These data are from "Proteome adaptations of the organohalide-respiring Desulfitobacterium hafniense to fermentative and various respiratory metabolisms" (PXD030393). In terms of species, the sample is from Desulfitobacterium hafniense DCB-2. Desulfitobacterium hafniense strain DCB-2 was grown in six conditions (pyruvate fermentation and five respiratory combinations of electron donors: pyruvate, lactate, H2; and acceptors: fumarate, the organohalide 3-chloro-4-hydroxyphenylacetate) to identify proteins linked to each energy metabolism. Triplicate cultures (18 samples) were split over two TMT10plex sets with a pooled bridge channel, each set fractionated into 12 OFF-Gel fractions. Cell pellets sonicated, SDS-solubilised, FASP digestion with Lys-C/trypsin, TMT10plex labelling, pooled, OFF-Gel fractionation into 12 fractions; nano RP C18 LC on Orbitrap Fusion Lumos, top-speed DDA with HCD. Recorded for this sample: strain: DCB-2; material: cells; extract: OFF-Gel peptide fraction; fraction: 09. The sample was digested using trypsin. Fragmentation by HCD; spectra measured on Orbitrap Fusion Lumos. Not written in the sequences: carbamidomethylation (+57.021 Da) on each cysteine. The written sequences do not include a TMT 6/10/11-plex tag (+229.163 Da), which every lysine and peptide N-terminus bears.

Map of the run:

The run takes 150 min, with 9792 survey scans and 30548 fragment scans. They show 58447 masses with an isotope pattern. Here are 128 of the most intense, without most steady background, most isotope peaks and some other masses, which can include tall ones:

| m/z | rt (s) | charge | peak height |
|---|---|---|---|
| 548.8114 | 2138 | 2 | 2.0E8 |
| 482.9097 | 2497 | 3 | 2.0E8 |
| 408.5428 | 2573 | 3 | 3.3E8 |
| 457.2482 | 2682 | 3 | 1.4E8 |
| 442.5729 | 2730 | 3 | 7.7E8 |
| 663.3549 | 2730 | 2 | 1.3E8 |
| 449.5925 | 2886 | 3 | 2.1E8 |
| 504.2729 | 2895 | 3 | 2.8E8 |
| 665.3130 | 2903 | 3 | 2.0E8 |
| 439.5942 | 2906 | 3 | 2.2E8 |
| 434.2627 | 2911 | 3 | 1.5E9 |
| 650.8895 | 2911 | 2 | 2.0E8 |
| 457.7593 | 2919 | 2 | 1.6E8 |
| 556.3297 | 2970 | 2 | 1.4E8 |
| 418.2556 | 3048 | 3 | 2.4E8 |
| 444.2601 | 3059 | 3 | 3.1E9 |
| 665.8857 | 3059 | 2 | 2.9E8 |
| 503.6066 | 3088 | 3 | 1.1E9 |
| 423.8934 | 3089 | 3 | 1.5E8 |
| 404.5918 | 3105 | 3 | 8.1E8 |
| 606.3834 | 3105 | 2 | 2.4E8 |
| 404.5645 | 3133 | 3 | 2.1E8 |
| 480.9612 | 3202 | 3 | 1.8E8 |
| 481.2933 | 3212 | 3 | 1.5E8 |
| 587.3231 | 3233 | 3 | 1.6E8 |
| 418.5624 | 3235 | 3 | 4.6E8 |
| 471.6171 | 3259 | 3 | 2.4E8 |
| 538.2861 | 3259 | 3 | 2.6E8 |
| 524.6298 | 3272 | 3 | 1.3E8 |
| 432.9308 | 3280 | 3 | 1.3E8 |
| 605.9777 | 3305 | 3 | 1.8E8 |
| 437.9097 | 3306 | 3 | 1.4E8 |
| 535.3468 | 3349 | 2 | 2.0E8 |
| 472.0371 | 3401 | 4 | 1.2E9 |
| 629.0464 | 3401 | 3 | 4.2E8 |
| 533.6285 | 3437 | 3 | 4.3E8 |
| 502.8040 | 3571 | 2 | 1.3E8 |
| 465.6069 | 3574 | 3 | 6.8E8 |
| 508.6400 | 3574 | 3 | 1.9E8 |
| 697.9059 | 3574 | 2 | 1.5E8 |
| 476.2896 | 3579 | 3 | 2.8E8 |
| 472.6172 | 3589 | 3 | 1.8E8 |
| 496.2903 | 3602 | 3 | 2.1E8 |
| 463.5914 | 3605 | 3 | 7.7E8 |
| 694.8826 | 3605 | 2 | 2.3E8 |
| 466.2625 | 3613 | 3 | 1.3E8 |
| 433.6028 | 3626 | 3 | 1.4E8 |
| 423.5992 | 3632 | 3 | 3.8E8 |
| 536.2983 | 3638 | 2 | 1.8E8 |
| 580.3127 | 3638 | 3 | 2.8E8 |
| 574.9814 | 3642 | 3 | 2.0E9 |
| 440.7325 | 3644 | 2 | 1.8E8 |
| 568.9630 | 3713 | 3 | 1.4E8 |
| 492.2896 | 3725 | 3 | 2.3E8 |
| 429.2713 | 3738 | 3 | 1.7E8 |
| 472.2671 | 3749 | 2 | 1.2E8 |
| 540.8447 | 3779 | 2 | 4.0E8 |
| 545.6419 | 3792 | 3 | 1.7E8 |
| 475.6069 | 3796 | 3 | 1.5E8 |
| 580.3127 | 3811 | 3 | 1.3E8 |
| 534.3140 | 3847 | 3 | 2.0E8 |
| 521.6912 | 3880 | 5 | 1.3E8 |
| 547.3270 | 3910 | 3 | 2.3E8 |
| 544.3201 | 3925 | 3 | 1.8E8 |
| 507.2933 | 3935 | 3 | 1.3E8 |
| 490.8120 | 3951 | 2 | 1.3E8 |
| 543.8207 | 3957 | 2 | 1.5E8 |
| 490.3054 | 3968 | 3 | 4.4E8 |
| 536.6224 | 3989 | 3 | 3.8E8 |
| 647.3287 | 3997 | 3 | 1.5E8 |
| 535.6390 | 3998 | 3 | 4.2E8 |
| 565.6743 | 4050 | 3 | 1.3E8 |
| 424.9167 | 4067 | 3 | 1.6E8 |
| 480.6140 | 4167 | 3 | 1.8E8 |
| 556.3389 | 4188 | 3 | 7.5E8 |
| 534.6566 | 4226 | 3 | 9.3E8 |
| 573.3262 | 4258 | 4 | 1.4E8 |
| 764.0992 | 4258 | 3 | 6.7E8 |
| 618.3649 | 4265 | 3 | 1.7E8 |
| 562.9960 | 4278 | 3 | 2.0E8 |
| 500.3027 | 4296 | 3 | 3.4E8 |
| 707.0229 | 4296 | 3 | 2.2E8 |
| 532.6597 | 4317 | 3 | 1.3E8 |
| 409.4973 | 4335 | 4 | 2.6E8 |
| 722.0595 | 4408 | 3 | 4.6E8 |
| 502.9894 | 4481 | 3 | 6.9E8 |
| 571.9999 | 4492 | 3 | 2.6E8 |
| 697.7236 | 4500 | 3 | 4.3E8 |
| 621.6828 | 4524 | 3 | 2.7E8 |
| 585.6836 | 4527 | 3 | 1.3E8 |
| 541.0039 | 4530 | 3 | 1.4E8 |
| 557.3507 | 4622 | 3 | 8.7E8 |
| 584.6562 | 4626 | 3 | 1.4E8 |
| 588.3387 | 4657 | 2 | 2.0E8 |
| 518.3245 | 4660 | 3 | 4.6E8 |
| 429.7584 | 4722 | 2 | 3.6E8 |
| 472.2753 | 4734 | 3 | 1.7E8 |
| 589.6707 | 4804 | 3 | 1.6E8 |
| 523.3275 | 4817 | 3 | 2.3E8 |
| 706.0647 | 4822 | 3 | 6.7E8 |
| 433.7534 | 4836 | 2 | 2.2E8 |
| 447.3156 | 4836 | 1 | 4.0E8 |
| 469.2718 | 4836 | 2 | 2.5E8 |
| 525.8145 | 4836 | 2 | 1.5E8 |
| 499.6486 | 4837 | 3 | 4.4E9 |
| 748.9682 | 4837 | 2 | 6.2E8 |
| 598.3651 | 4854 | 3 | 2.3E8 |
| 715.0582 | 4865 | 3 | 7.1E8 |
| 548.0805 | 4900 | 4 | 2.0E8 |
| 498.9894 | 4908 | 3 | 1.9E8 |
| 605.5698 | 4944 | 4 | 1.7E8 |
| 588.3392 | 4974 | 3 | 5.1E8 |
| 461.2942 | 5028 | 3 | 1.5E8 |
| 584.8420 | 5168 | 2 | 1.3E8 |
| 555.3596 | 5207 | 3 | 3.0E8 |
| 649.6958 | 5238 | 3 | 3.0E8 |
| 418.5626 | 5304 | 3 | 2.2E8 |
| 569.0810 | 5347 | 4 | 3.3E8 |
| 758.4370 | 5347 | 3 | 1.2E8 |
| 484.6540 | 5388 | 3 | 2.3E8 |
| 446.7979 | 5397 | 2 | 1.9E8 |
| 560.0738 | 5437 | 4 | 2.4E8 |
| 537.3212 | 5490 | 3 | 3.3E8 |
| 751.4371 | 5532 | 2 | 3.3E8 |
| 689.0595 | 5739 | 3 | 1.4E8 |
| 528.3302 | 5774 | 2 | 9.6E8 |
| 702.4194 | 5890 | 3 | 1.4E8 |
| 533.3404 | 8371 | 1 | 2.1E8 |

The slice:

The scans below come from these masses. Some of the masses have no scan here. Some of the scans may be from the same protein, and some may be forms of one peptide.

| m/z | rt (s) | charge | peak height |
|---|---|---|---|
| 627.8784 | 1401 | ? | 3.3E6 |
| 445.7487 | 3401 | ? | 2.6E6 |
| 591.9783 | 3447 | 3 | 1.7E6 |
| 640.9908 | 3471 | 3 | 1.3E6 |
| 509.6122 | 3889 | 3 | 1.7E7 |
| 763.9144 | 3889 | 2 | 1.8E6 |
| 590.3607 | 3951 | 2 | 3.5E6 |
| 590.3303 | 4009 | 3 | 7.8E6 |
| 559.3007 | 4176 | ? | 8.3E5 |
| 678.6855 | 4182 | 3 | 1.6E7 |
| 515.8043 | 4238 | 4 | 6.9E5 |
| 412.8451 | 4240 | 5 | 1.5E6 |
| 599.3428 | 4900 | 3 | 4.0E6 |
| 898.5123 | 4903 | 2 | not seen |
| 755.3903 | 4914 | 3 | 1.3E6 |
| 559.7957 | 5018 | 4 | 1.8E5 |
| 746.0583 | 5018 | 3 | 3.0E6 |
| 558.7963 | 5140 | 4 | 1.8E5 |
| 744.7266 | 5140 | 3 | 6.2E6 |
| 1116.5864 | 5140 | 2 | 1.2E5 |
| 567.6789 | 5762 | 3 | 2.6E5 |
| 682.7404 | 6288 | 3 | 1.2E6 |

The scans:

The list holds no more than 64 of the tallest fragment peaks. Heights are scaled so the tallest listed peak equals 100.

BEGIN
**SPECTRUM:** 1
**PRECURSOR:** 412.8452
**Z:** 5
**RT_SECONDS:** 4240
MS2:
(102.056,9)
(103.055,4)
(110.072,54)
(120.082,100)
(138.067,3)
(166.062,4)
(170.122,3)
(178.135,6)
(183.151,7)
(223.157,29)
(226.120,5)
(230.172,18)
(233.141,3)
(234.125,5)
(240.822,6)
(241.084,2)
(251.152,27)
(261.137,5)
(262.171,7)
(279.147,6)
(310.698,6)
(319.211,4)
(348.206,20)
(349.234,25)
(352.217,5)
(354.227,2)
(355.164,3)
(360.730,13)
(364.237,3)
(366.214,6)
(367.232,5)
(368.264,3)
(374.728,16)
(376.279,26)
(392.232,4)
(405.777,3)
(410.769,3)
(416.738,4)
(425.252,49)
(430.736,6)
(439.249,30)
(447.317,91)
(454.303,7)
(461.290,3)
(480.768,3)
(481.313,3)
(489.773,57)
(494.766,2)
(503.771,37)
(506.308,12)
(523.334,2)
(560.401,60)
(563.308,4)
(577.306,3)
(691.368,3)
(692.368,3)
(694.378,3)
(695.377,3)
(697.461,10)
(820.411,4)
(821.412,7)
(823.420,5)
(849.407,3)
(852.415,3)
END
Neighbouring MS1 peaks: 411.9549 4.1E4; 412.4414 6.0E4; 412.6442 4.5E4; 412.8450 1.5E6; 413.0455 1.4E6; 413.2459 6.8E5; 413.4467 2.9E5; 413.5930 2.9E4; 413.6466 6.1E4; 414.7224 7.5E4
Possible identities:
#1 HRPQEEFPLHIAK - 0.99
Source protein: Molybdopterin oxidoreductase (Dhaf_2348, B8FTE5)
Assignments:
102.056,immonium E
110.072,immonium H
120.082,immonium F
223.157,LH-CO internal
226.120,PQ internal
230.172,whole tag
251.152,LH internal
262.171,b2^2
310.698,b3^2
348.206,PLH internal
349.234,y4^2
355.164,PQE internal
364.237,LHI internal
366.214,b4-NH3^2
367.232,b1
374.728,b4^2
376.279,y1
405.777,y5^2
430.736,b5-NH3^2
439.249,b5^2
447.317,y2
454.303,y6^2
461.290,PLHI internal
494.766,b6-H2O^2
503.771,b6^2
506.308,b2-NH3
523.334,b2
560.401,y3
577.306,b7^2
697.461,y4

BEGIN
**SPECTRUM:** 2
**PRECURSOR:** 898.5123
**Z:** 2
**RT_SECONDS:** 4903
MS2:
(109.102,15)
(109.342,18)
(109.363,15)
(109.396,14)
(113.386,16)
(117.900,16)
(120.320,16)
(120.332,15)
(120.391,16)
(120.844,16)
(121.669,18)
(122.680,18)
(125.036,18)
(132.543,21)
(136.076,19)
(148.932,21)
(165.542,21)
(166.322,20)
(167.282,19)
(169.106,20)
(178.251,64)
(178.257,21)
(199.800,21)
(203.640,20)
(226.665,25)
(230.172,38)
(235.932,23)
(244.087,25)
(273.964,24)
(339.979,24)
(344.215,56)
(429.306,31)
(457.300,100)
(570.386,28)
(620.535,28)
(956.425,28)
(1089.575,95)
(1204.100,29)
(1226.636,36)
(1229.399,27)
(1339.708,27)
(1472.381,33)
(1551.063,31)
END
Possible identities:
#1 NLIHPQILENGYR - 0.90
Source protein: Transcriptional regulator, MerR family (Dhaf_2524, B8FUD7)
Assignments:
136.076,immonium Y
230.172,whole tag
344.215,b1
429.306,a2
457.300,b2
570.386,b3
1089.575,y9
1226.636,y10
1339.708,y11

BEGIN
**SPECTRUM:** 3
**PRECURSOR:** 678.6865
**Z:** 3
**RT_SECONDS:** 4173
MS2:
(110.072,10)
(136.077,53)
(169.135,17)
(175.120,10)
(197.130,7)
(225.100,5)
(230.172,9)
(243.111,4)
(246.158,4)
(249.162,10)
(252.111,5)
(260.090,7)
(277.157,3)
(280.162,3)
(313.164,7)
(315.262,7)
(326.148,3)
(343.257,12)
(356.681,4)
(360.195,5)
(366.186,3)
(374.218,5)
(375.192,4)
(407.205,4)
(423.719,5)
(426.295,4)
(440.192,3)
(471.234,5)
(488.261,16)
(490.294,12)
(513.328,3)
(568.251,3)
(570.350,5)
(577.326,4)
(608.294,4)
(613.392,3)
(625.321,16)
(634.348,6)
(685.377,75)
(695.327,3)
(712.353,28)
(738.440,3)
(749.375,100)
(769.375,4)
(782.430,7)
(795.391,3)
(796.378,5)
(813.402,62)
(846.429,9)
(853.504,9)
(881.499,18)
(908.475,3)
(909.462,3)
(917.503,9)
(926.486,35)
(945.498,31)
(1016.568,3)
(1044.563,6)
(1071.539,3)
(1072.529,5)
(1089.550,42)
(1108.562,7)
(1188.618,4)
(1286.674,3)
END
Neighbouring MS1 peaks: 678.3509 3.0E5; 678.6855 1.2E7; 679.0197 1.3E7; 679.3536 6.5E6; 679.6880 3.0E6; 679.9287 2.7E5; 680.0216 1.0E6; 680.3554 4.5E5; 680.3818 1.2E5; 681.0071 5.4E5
Possible identities:
#1 LM(+15.99)SGDPVYITSHNQAR - 0.99
Source protein: UPF0297 protein Dhaf_3564 (Dhaf_3564, B8FQC1)
Assignments:
110.072,immonium H
136.077,immonium Y
169.135,PV-CO internal
175.120,y1
197.130,PV internal
225.100,SH internal
230.172,whole tag
243.111,NQ internal
246.158,y2
249.162,YI-CO internal
252.111,HN internal
260.090,SGD internal
277.157,YI internal
313.164,y5^2
315.262,a1
326.148,TSH internal
343.257,b1
356.681,y6^2
360.195,PVY internal
374.218,y3
407.205,y7^2
426.295,b2-CH4SO
440.192,TSHN internal
471.234,y4-NH3
488.261,y4
490.294,b2
513.328,b3-CH4SO
570.350,b4-CH4SO
577.326,b3
608.294,y5-NH3
625.321,y5
634.348,b4
685.377,b5-CH4SO
695.327,y6-NH3
712.353,y6
749.375,b5
782.430,b6-CH4SO
795.391,y7-H2O
796.378,y7-NH3
813.402,y7
846.429,b6
881.499,b7-CH4SO
908.475,y8-H2O
909.462,y8-NH3
917.503,a7
926.486,y8
945.498,b7
1044.563,b8-CH4SO
1071.539,y9-H2O
1072.529,y9-NH3
1089.550,y9
1108.562,b8
1188.618,y10

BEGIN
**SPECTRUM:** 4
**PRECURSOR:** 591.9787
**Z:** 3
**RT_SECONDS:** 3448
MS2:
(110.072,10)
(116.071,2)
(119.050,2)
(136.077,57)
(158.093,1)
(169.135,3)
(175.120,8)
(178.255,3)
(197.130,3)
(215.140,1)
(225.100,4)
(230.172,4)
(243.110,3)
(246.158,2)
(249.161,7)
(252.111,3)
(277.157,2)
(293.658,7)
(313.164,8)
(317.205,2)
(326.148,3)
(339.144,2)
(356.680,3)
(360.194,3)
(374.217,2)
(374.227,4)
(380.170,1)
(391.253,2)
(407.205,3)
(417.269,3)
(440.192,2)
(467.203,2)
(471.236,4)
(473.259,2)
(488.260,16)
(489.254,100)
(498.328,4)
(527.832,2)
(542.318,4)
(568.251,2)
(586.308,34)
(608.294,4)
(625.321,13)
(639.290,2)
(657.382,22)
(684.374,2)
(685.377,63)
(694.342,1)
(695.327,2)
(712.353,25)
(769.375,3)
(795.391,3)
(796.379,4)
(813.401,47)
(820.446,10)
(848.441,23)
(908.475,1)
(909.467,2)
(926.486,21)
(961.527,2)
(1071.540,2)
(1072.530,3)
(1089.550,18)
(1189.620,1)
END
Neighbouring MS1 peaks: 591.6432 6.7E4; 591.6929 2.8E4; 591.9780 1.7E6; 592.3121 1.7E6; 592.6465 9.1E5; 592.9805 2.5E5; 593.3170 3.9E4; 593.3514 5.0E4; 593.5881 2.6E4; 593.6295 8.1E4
Relative to scan 3, this peptide measures about 260.12 Da lighter. Shared peaks include scan 3's y5, y5^2, y6, y6^2, y7, y7^2, y8 and y9. Shifted by that mass: that scan's b3 to 317.205 (b1 here), b4 to 374.227 (b2 here), b5 to 489.254 (b3 here), b6 to 586.308 (b4 here), b7 to 685.377 (b5 here).
Possible identities:
#1 SGDPVYITSHNQAR - 0.99
Source protein: UPF0297 protein Dhaf_3564 (Dhaf_3564, B8FQC1)
Assignments:
110.072,immonium H
136.077,immonium Y
158.093,y1-NH3
169.135,PV-CO internal
175.120,y1
197.130,PV internal
215.140,IT internal
225.100,SH internal
230.172,whole tag
243.110,NQ internal
246.158,y2
249.161,YI-CO internal
252.111,HN internal
277.157,YI internal
313.164,y5^2
317.205,b1
326.148,TSH internal
339.144,SHN internal
356.680,y6^2
360.194,PVY internal
374.217,y3
374.227,b2
380.170,HNQ internal
407.205,y7^2
440.192,TSHN internal
467.203,SHNQ internal
488.260,y4
489.254,b3
586.308,b4
608.294,y5-NH3
625.321,y5
657.382,a5
685.377,b5
694.342,y6-H2O
695.327,y6-NH3
712.353,y6
795.391,y7-H2O
796.379,y7-NH3
813.401,y7
820.446,a6
848.441,b6
908.475,y8-H2O
909.467,y8-NH3
926.486,y8
961.527,b7
1071.540,y9-H2O
1072.530,y9-NH3
1089.550,y9

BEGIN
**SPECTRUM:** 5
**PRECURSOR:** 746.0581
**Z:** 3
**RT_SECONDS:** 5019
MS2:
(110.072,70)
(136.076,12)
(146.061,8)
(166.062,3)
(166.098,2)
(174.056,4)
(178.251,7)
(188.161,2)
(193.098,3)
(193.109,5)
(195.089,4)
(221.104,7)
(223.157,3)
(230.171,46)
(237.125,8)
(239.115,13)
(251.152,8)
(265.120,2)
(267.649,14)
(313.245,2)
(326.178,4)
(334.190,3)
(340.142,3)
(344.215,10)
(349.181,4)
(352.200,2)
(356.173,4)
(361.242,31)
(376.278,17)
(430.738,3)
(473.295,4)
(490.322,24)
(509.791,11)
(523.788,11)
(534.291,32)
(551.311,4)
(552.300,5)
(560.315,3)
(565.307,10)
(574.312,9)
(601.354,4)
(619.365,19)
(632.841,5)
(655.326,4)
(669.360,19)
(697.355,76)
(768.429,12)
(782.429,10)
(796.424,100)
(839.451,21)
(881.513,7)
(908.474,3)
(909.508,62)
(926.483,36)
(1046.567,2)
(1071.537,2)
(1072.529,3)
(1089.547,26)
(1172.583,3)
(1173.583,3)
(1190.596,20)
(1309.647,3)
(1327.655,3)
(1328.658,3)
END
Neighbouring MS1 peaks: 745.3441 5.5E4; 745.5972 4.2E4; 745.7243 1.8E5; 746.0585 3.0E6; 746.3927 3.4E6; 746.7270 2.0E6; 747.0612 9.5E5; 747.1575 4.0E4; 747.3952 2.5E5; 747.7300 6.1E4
Possible identities:
#1 NW(+3.99)YVIHTYSGYENK - 0.90
Source protein: Transcription termination/antitermination protein NusG (nusG, B8G1U9)
Assignments:
110.072,immonium H
136.076,immonium Y
221.104,HT-H2O internal
223.157,IH-CO internal
230.171,whole tag
237.125,TY-CO internal
239.115,HT internal
251.152,IH internal
265.120,TY internal
334.190,IHT-H2O internal
344.215,b1
352.200,IHT internal
376.278,y1
473.295,y2-NH3
490.322,y2
523.788,b6^2
534.291,b2
565.307,b7-H2O^2
574.312,b7^2
601.354,y3-H2O
619.365,y3
655.326,y9-H2O^2
669.360,a3
697.355,b3
768.429,a4
782.429,y4
796.424,b4
839.451,y5
881.513,a5
908.474,y6-H2O
909.508,b5
926.483,y6
1046.567,b6
1071.537,y7-H2O
1072.529,y7-NH3
1089.547,y7
1172.583,y8-H2O
1173.583,y8-H2O isotope
1190.596,y8
1309.647,y9-H2O
1327.655,y9
1328.658,y9 isotope

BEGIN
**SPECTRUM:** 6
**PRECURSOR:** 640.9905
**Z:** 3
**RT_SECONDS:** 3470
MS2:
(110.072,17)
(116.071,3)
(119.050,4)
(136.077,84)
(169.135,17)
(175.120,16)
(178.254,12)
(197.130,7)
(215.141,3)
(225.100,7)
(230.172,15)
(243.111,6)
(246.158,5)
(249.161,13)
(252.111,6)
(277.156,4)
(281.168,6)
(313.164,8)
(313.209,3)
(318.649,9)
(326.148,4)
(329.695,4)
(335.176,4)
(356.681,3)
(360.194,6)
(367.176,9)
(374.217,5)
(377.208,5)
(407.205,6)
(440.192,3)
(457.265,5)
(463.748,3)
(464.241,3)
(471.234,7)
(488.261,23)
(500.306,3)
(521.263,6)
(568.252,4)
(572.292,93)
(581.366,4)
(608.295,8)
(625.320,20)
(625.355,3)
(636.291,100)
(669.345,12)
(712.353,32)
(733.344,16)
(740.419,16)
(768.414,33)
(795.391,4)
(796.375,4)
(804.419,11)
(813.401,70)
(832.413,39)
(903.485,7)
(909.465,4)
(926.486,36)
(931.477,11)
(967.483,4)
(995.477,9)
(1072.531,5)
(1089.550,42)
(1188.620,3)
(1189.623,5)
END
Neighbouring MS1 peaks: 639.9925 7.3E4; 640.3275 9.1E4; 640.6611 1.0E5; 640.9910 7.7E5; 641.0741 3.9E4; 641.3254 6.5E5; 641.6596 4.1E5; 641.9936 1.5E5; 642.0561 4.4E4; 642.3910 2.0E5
Relative to scan 3, this peptide measures about 113.09 Da lighter. Recurring here: scan 3's y5^2, y6, y6^2, y7, y7^2, y8, y9 and y10. Shifted by that mass: scan 3's b2 to 377.208 (b1 here), b3 to 464.241 (b2 here), b4 to 521.263 (b3 here), b5 to 636.291 (b4 here), b6 to 733.344 (b5 here).
Possible identities:
#1 M(+15.99)SGDPVYITSHNQAR - 0.99
Source protein: UPF0297 protein Dhaf_3564 (Dhaf_3564, B8FQC1)
Assignments:
110.072,immonium H
136.077,immonium Y
169.135,PV-CO internal
175.120,y1
197.130,PV internal
215.141,IT internal
225.100,SH internal
230.172,whole tag
243.111,NQ internal
246.158,y2
249.161,YI-CO internal
252.111,HN internal
277.156,YI internal
313.164,y5^2
326.148,TSH internal
356.681,y6^2
360.194,PVY internal
374.217,y3
377.208,b1
407.205,y7^2
440.192,TSHN internal
457.265,b3-CH4SO
463.748,y8^2
464.241,b2
471.234,y4-NH3
488.261,y4
521.263,b3
572.292,b4-CH4SO
608.295,y5-NH3
625.320,y5
636.291,b4
669.345,b5-CH4SO
712.353,y6
733.344,b5
768.414,b6-CH4SO
795.391,y7-H2O
796.375,y7-NH3
804.419,a6
813.401,y7
832.413,b6
909.465,y8-NH3
926.486,y8
931.477,b7-CH4SO
967.483,a7
995.477,b7
1072.531,y9-NH3
1089.550,y9
1188.620,y10

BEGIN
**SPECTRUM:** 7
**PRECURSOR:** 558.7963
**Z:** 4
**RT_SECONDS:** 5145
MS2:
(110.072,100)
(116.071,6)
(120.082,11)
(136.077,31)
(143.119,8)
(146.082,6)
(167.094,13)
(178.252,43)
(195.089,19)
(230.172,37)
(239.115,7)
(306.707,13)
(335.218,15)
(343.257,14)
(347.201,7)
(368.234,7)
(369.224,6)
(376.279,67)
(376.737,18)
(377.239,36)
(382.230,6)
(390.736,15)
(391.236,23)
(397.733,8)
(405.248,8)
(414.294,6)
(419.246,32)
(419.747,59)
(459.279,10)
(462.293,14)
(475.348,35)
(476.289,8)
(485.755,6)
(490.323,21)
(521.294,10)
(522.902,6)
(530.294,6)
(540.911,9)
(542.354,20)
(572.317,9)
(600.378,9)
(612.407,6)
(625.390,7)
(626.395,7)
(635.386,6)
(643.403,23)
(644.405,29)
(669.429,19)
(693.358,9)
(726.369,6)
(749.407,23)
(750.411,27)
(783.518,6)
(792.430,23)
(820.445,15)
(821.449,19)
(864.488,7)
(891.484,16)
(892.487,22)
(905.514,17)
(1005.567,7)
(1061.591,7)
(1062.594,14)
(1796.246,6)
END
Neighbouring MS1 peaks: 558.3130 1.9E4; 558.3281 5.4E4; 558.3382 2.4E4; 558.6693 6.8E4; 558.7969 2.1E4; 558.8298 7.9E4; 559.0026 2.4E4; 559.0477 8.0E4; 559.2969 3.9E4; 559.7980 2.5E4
Against scan 5, this peptide measures about 4.00 Da lighter. Shared peaks include scan 5's y1 and y2. Shifted by that mass, divided by the ion's charge: scan 5's b2 to 530.294, b3 to 693.358, b4 to 792.430, b5 to 905.514, b7^2 to 572.317.
Possible identities:
#1 NWYVIHTYSGYENK - 0.99
Source protein: Transcription termination/antitermination protein NusG (nusG, B8G1U9)
Assignments:
110.072,immonium H
136.077,immonium Y
230.172,whole tag
376.279,y1
490.323,y2
530.294,b2
572.317,b7^2
693.358,b3
792.430,b4
821.449,y5-H2O
905.514,b5

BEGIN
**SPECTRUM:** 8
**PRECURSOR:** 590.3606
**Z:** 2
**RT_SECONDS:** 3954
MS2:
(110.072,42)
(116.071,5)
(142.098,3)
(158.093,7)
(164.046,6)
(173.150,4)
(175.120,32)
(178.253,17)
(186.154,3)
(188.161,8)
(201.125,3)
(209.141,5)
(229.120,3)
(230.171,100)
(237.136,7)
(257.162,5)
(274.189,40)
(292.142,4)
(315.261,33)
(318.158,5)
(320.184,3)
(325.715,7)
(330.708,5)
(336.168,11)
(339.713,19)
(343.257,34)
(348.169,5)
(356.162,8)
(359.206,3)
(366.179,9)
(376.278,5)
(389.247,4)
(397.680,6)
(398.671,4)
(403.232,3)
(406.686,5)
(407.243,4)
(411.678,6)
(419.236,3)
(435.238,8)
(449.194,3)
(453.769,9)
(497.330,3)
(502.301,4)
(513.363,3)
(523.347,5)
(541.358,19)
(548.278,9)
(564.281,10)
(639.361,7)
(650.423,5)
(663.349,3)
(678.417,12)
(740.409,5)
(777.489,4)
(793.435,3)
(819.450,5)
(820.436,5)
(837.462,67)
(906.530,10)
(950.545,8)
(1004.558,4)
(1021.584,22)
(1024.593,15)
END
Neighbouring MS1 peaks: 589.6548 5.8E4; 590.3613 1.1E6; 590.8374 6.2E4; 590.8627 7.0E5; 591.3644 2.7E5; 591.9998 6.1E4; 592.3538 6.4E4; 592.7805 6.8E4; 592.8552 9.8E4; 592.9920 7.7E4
Possible identities:
#1 LPTHVEVR - 0.99
Source protein: mRNA interferase (Dhaf_1348, B8G286)
Assignments:
110.072,immonium H
158.093,y1-NH3
175.120,y1
201.125,VE-CO internal
209.141,HV-CO internal
229.120,VE internal
230.171,whole tag
237.136,HV internal
257.162,y2-NH3
274.189,y2
315.261,a1
318.158,PTH-H2O internal
320.184,y5^2
330.708,b4-H2O^2
336.168,PTH internal
339.713,b4^2
343.257,b1
348.169,HVE-H2O internal
366.179,HVE internal
389.247,b5^2
403.232,y3
419.236,y7^2
435.238,PTHV internal
453.769,b6^2
502.301,y4
513.363,a3
523.347,b3-H2O
541.358,b3
564.281,PTHVE internal
639.361,y5
650.423,a4
663.349,PTHVEV internal
678.417,b4
740.409,y6
777.489,b5
819.450,y7-H2O
820.436,y7-NH3
837.462,y7
906.530,b6

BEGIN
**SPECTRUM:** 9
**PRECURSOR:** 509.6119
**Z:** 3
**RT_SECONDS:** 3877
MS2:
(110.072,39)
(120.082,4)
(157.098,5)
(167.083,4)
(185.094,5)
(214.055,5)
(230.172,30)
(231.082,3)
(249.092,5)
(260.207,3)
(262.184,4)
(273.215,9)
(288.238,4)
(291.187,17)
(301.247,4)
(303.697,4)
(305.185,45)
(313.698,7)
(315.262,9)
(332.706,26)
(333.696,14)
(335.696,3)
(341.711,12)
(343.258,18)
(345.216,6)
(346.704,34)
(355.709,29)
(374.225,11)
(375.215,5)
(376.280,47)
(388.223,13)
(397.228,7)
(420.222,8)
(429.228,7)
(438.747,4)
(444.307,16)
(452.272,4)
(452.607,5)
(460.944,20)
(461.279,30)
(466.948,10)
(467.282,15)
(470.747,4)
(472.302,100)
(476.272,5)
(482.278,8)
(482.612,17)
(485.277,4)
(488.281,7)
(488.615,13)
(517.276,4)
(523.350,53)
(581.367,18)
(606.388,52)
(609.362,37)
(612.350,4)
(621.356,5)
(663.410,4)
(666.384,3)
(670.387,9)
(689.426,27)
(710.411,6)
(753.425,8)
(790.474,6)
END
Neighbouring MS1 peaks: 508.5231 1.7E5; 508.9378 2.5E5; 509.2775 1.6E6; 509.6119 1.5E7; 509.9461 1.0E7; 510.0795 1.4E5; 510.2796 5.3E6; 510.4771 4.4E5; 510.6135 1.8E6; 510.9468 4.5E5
Possible identities:
#1 LEHTM(+15.99)M(+15.99)FK - 0.99
Source protein: UPF0297 protein Dhaf_3564 (Dhaf_3564, B8FQC1)
Assignments:
110.072,immonium H
120.082,immonium F
230.172,whole tag
231.082,TM(+15.99)-H2O internal
249.092,TM(+15.99) internal
303.697,y3-CH4SO^2
305.185,b3^2
315.262,a1
335.696,y3^2
343.258,b1
346.704,b4-H2O^2
355.709,b4^2
376.280,y1
420.222,b5-H2O^2
429.228,b5^2
444.307,a2
472.302,b2
488.281,prec-CH4SO^3
523.350,y2
581.367,a3
606.388,y3-CH4SO
609.362,b3
670.387,y3
710.411,b4
753.425,y4-CH4SO

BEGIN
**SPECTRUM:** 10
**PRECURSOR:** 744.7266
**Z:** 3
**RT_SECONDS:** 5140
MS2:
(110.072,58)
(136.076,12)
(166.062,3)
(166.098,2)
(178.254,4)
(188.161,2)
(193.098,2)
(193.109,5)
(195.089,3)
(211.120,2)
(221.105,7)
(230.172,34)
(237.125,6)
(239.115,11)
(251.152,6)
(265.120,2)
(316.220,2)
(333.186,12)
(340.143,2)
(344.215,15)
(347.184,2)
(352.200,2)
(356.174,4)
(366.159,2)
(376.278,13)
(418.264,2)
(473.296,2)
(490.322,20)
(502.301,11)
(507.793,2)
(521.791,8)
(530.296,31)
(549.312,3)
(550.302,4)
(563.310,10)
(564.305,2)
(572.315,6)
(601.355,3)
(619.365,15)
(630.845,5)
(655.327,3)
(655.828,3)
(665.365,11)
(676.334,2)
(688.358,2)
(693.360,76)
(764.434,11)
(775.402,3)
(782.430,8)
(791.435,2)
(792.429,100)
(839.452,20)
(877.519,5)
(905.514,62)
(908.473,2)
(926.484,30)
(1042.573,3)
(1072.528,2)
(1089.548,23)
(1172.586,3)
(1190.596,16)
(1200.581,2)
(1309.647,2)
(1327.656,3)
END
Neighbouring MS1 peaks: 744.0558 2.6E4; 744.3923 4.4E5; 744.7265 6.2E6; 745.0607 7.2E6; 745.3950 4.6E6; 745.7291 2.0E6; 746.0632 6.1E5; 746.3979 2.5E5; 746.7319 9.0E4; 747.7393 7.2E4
The same neutral mass as scan 7, in a different charge state and at about the same time. Shared peaks include scan 7's b2, b3, b4, b5, b7^2, y1 and y2.
Possible identities:
#1 NWYVIHTYSGYENK - 0.99
Source protein: Transcription termination/antitermination protein NusG (nusG, B8G1U9)
Assignments:
110.072,immonium H
136.076,immonium Y
211.120,HT-CO internal
221.105,HT-H2O internal
230.172,whole tag
237.125,TY-CO internal
239.115,HT internal
251.152,IH internal
265.120,TY internal
316.220,a1
344.215,b1
352.200,IHT internal
376.278,y1
473.296,y2-NH3
490.322,y2
502.301,a2
521.791,b6^2
530.296,b2
563.310,b7-H2O^2
572.315,b7^2
601.355,y3-H2O
619.365,y3
655.327,y9-H2O^2
655.828,y9-H2O^2 isotope
665.365,a3
676.334,b3-NH3
688.358,b9-H2O^2
693.360,b3
764.434,a4
775.402,b4-NH3
782.430,y4
792.429,b4
839.452,y5
877.519,a5
905.514,b5
908.473,y6-H2O
926.484,y6
1042.573,b6
1072.528,y7-NH3
1089.548,y7
1172.586,y8-H2O
1190.596,y8
1309.647,y9-H2O
1327.656,y9

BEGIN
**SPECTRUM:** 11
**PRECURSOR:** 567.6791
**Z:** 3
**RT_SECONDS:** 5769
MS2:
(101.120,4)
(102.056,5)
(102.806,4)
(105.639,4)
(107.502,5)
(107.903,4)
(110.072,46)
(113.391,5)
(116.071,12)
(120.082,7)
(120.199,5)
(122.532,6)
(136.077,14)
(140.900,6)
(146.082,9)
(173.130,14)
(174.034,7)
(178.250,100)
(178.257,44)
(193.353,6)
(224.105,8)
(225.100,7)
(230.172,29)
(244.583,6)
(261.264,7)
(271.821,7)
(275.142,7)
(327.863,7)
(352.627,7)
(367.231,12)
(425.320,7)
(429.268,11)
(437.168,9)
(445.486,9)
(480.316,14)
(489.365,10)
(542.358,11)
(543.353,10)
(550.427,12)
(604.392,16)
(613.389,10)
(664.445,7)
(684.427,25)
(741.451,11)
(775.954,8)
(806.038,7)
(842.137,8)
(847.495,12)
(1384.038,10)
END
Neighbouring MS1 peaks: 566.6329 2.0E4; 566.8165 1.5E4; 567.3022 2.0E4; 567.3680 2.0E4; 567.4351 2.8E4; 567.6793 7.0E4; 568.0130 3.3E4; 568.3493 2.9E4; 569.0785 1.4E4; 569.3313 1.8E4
Possible identities:
#1 AQIAAYLHDLK - 0.99
Source protein: bis(5'-nucleosyl)-tetraphosphatase (symmetrical) (Dhaf_4330, B8FUR5)
Assignments:
110.072,immonium H
136.077,immonium Y
230.172,whole tag
429.268,b2
489.365,y2
542.358,b3
604.392,y3
613.389,b4
684.427,b5
741.451,y4
847.495,b6

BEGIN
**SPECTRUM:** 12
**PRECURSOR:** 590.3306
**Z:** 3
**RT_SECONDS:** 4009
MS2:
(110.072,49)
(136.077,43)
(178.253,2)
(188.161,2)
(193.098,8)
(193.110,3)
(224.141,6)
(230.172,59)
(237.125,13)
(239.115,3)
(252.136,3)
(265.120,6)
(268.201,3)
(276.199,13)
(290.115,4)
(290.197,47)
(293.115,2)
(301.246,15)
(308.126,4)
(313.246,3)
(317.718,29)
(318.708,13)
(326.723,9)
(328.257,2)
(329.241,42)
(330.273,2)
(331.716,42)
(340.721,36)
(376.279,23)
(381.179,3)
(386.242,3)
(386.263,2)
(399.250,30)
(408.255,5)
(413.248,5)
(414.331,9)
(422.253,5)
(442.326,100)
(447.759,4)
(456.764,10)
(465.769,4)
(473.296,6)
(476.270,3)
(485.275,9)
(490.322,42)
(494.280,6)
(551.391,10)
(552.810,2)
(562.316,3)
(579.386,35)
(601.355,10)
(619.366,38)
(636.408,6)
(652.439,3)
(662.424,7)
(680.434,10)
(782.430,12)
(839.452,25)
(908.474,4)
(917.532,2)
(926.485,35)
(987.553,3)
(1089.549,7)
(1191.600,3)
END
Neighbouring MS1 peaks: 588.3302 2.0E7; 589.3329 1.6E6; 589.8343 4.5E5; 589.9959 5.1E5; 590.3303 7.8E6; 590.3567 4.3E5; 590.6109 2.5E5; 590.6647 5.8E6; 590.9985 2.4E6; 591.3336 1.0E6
Against scan 7, the neutral mass is about 463.19 Da lighter. Shared peaks include scan 7's y1 and y2. Shifted by that mass, divided by the ion's charge: that scan's b4 to 329.241 (b1 here), b5 to 442.326 (b2 here), b7^2 to 340.721 (b4^2 here).
Possible identities:
#1 VIHTYSGYENK - 0.99
Source protein: Transcription termination/antitermination protein NusG (nusG, B8G1U9)
Assignments:
110.072,immonium H
136.077,immonium Y
230.172,whole tag
237.125,TY-CO internal
239.115,HT internal
265.120,TY internal
290.115,YSG-H2O internal
290.197,b3^2
293.115,YE internal
301.246,a1
308.126,YSG internal
329.241,b1
331.716,b4-H2O^2
340.721,b4^2
376.279,y1
413.248,b5-H2O^2
414.331,a2
422.253,b5^2
442.326,b2
456.764,b6-H2O^2
465.769,b6^2
473.296,y2-NH3
485.275,b7-H2O^2
490.322,y2
494.280,b7^2
551.391,a3
579.386,b3
601.355,y3-H2O
619.366,y3
652.439,a4
662.424,b4-H2O
680.434,b4
782.430,y4
839.452,y5
908.474,y6-H2O
926.485,y6
987.553,b7
1089.549,y7

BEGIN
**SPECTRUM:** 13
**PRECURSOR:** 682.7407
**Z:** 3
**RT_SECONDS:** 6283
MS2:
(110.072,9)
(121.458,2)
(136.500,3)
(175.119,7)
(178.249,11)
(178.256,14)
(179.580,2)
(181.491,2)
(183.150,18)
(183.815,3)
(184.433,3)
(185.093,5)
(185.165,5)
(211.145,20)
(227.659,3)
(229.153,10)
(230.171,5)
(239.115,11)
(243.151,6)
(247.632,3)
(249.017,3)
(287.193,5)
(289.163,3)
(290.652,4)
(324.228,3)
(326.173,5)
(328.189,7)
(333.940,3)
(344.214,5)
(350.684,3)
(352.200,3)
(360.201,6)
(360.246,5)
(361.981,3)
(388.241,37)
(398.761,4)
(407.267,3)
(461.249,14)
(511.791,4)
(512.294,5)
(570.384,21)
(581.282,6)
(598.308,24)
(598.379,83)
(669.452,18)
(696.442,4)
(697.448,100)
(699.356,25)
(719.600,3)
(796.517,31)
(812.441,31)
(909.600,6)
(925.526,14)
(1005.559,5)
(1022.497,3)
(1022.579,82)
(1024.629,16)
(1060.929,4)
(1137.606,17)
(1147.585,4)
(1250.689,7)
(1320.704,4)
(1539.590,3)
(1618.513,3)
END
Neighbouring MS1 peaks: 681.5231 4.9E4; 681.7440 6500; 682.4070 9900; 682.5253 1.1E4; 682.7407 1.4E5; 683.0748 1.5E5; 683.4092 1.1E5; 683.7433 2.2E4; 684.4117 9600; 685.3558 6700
Possible identities:
#1 GTPLVVIDPLLTHTANR - 0.99
Source protein: Molybdopterin oxidoreductase (Dhaf_2348, B8FTE5)
Assignments:
110.072,immonium H
175.119,y1
183.150,PL-CO internal
211.145,PL internal
230.171,whole tag
239.115,TH internal
287.193,b1
289.163,y2
290.652,y5-H2O^2
324.228,PLL internal
326.173,IDP internal
328.189,VID internal
352.200,LTH internal
360.201,y3
360.246,a2
388.241,b2
461.249,y4
511.791,y9^2
512.294,y9^2 isotope
570.384,a4
581.282,y5-NH3
598.308,y5
598.379,b4
669.452,a5
697.448,b5
699.356,y6
796.517,b6
812.441,y7
909.600,b7
925.526,y8
1005.559,y9-NH3
1022.579,y9
1024.629,b8
1137.606,y10
1250.689,y11

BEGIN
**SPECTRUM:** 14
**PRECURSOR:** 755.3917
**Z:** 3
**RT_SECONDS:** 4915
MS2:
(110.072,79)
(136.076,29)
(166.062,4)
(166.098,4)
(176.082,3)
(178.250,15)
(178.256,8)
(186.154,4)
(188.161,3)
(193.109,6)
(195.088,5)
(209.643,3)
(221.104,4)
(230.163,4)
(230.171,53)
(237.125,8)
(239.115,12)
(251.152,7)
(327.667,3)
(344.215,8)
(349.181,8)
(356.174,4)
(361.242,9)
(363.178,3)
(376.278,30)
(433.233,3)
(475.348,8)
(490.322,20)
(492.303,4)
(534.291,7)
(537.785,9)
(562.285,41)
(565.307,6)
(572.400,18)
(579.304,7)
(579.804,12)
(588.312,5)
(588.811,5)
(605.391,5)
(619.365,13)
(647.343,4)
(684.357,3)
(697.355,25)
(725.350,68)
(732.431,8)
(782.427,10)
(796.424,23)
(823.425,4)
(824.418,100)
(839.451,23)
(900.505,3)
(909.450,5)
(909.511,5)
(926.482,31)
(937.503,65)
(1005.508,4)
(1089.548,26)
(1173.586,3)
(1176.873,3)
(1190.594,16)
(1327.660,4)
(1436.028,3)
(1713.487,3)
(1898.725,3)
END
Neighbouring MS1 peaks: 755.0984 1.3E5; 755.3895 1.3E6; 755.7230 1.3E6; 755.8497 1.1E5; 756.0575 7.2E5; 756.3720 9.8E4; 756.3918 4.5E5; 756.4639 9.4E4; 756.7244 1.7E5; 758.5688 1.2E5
Compared with scan 10, the neutral mass is about 32.00 Da heavier. The peaks in common include that scan's y2, y3, y4, y5, y6, y7, y8 and y9. Shifted by that mass, divided by the ion's charge: scan 10's b2 to 562.285, b3 to 725.350, b4 to 824.418, b5 to 937.503, b6^2 to 537.785.
Possible identities:
#1 NW(+31.99)YVIHTYSGYENK - 0.90
Source protein: Transcription termination/antitermination protein NusG (nusG, B8G1U9)
Assignments:
110.072,immonium H
136.076,immonium Y
221.104,HT-H2O internal
230.171,whole tag
239.115,HT internal
251.152,IH internal
344.215,b1
376.278,y1
490.322,y2
534.291,a2
537.785,b6^2
562.285,b2
579.304,b7-H2O^2
588.312,b7^2
588.811,b7^2 isotope
619.365,y3
697.355,a3
725.350,b3
782.427,y4
796.424,a4
824.418,b4
839.451,y5
909.450,y6-NH3
909.511,a5
926.482,y6
937.503,b5
1089.548,y7
1190.594,y8
1327.660,y9

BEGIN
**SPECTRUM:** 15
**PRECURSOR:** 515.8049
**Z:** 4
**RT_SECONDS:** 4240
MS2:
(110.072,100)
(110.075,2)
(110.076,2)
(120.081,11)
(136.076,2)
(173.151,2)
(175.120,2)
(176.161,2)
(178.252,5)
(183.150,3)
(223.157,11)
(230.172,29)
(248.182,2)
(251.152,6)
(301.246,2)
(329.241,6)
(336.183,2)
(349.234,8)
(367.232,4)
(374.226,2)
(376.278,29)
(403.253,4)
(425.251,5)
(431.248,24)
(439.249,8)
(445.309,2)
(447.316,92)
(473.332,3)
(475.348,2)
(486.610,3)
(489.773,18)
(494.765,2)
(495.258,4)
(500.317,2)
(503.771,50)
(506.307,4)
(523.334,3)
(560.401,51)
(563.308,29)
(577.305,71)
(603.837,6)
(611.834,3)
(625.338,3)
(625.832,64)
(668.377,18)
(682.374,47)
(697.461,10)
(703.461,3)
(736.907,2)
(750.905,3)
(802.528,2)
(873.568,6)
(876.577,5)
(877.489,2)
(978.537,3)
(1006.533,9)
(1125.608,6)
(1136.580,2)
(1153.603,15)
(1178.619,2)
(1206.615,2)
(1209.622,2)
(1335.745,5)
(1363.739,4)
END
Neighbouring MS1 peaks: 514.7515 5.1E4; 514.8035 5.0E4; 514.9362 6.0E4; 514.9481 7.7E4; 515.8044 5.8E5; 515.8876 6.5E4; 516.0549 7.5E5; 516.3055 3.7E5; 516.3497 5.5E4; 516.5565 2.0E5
The same neutral mass as scan 1, at another charge and at about the same time. Shared peaks include that scan's b5^2, b6^2, b7^2, y1, y2, y3, y4 and y4^2.
Possible identities:
#1 HRPQEEFPLHIAK - 0.99
Source protein: Molybdopterin oxidoreductase (Dhaf_2348, B8FTE5)
Assignments:
110.072,immonium H
120.081,immonium F
223.157,LH-CO internal
230.172,whole tag
251.152,LH internal
336.183,b6^3
349.234,y4^2
367.232,b1
376.278,y1
439.249,b5^2
447.316,y2
494.765,b6-H2O^2
495.258,b6-NH3^2
503.771,b6^2
506.307,b2-NH3
523.334,b2
560.401,y3
577.305,b7^2
625.832,b8^2
682.374,b9^2
697.461,y4
750.905,b10^2
877.489,b5
978.537,a6
1006.533,b6
1125.608,a7
1136.580,b7-NH3
1153.603,b7
1335.745,a9
1363.739,b9

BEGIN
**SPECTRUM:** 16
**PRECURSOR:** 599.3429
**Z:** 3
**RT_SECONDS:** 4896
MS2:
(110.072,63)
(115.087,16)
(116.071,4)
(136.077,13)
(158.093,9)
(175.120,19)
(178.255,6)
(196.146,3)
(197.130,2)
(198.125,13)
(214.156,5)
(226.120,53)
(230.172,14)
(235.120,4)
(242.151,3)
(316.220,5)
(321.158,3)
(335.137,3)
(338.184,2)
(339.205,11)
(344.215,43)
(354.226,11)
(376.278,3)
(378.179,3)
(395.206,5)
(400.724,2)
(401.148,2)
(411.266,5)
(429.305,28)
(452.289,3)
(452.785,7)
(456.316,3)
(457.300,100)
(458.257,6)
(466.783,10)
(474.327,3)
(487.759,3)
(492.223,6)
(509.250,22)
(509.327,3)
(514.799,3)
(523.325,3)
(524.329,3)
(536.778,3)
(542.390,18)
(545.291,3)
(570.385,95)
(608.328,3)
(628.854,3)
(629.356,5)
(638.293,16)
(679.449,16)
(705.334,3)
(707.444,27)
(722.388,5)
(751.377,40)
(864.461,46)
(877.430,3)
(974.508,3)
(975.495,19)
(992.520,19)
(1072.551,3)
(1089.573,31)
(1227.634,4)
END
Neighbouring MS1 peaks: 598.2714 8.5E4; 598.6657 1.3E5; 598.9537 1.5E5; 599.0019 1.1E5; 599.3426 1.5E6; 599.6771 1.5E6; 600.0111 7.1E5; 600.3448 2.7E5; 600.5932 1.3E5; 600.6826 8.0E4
The same neutral mass as scan 2, in a different charge state and at about the same time. Shared peaks include that scan's b1, b2, b3 and y9.
Possible identities:
#1 NLIHPQILENGYR - 0.99
Source protein: Transcriptional regulator, MerR family (Dhaf_2524, B8FUD7)
Assignments:
110.072,immonium H
136.077,immonium Y
158.093,y1-NH3
175.120,y1
198.125,PQ-CO internal
214.156,QI-CO internal
226.120,PQ internal
230.172,whole tag
235.120,HP internal
242.151,QI internal
316.220,a1
321.158,y2-NH3
335.137,NGY internal
338.184,y2
339.205,PQI internal
344.215,b1
354.226,b4^2
378.179,y3-NH3
395.206,y3
429.305,a2
452.289,PQIL internal
457.300,b2
466.783,b6^2
487.759,y8-H2O^2
492.223,y4-NH3
509.250,y4
523.325,b7^2
536.778,y9-NH3^2
542.390,a3
545.291,y9^2
570.385,b3
638.293,y5
679.449,a4
707.444,b4
751.377,y6
864.461,y7
974.508,y8-H2O
975.495,y8-NH3
992.520,y8
1072.551,y9-NH3
1089.573,y9

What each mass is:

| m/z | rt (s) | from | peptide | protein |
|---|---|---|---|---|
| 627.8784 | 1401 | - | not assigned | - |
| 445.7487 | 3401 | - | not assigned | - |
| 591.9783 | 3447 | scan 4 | SGDPVYITSHNQAR | Dhaf_3564 |
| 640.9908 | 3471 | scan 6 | M(+15.99)SGDPVYITSHNQAR | Dhaf_3564 |
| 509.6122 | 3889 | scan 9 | LEHTM(+15.99)M(+15.99)FK | Dhaf_3564 |
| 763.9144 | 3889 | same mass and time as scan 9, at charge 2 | LEHTM(+15.99)M(+15.99)FK | Dhaf_3564 |
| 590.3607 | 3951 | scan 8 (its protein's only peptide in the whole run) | LPTHVEVR | mRNA interferase (B8G286) (rests on one peptide) |
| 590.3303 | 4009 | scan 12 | VIHTYSGYENK | nusG |
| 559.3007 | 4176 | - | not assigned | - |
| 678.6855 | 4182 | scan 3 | LM(+15.99)SGDPVYITSHNQAR | Dhaf_3564 |
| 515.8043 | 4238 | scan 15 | HRPQEEFPLHIAK | Molybdopterin oxidoreductase (B8FTE5) |
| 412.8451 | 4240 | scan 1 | HRPQEEFPLHIAK | Molybdopterin oxidoreductase (B8FTE5) |
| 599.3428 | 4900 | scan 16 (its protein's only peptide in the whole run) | NLIHPQILENGYR | Transcriptional regulator, MerR family (B8FUD7) (rests on one peptide) |
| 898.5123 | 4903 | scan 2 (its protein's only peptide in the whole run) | NLIHPQILENGYR | Transcriptional regulator, MerR family (B8FUD7) (rests on one peptide) |
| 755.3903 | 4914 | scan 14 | NW(+31.99)YVIHTYSGYENK | nusG |
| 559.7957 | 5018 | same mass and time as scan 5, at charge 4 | NW(+3.99)YVIHTYSGYENK | nusG |
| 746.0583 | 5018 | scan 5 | NW(+3.99)YVIHTYSGYENK | nusG |
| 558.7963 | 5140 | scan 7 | NWYVIHTYSGYENK | nusG |
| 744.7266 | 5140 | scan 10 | NWYVIHTYSGYENK | nusG |
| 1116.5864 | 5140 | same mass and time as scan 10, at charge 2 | NWYVIHTYSGYENK | nusG |
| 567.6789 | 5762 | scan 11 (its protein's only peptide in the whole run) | AQIAAYLHDLK | bis(5'-nucleosyl)-tetraphosphatase (symmetrical) (B8FUR5) (rests on one peptide) |
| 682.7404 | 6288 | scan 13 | GTPLVVIDPLLTHTANR | Molybdopterin oxidoreductase (B8FTE5) |

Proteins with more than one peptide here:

- Scans 1, 13 and 15: 2 peptides of Molybdopterin oxidoreductase (Dhaf_2348, B8FTE5). These scans cover residues 191-207 and 329-341 of its 663 residues.
- Scans 3, 4, 6 and 9: 4 peptides of UPF0297 protein Dhaf_3564 (Dhaf_3564, B8FQC1). These scans cover residues 4-11 and 45-60 of its 83 residues.
- Scans 5, 7, 10, 12 and 14: 2 peptides of Transcription termination/antitermination protein NusG (nusG, B8G1U9). These scans cover residues 4-17 of its 175 residues.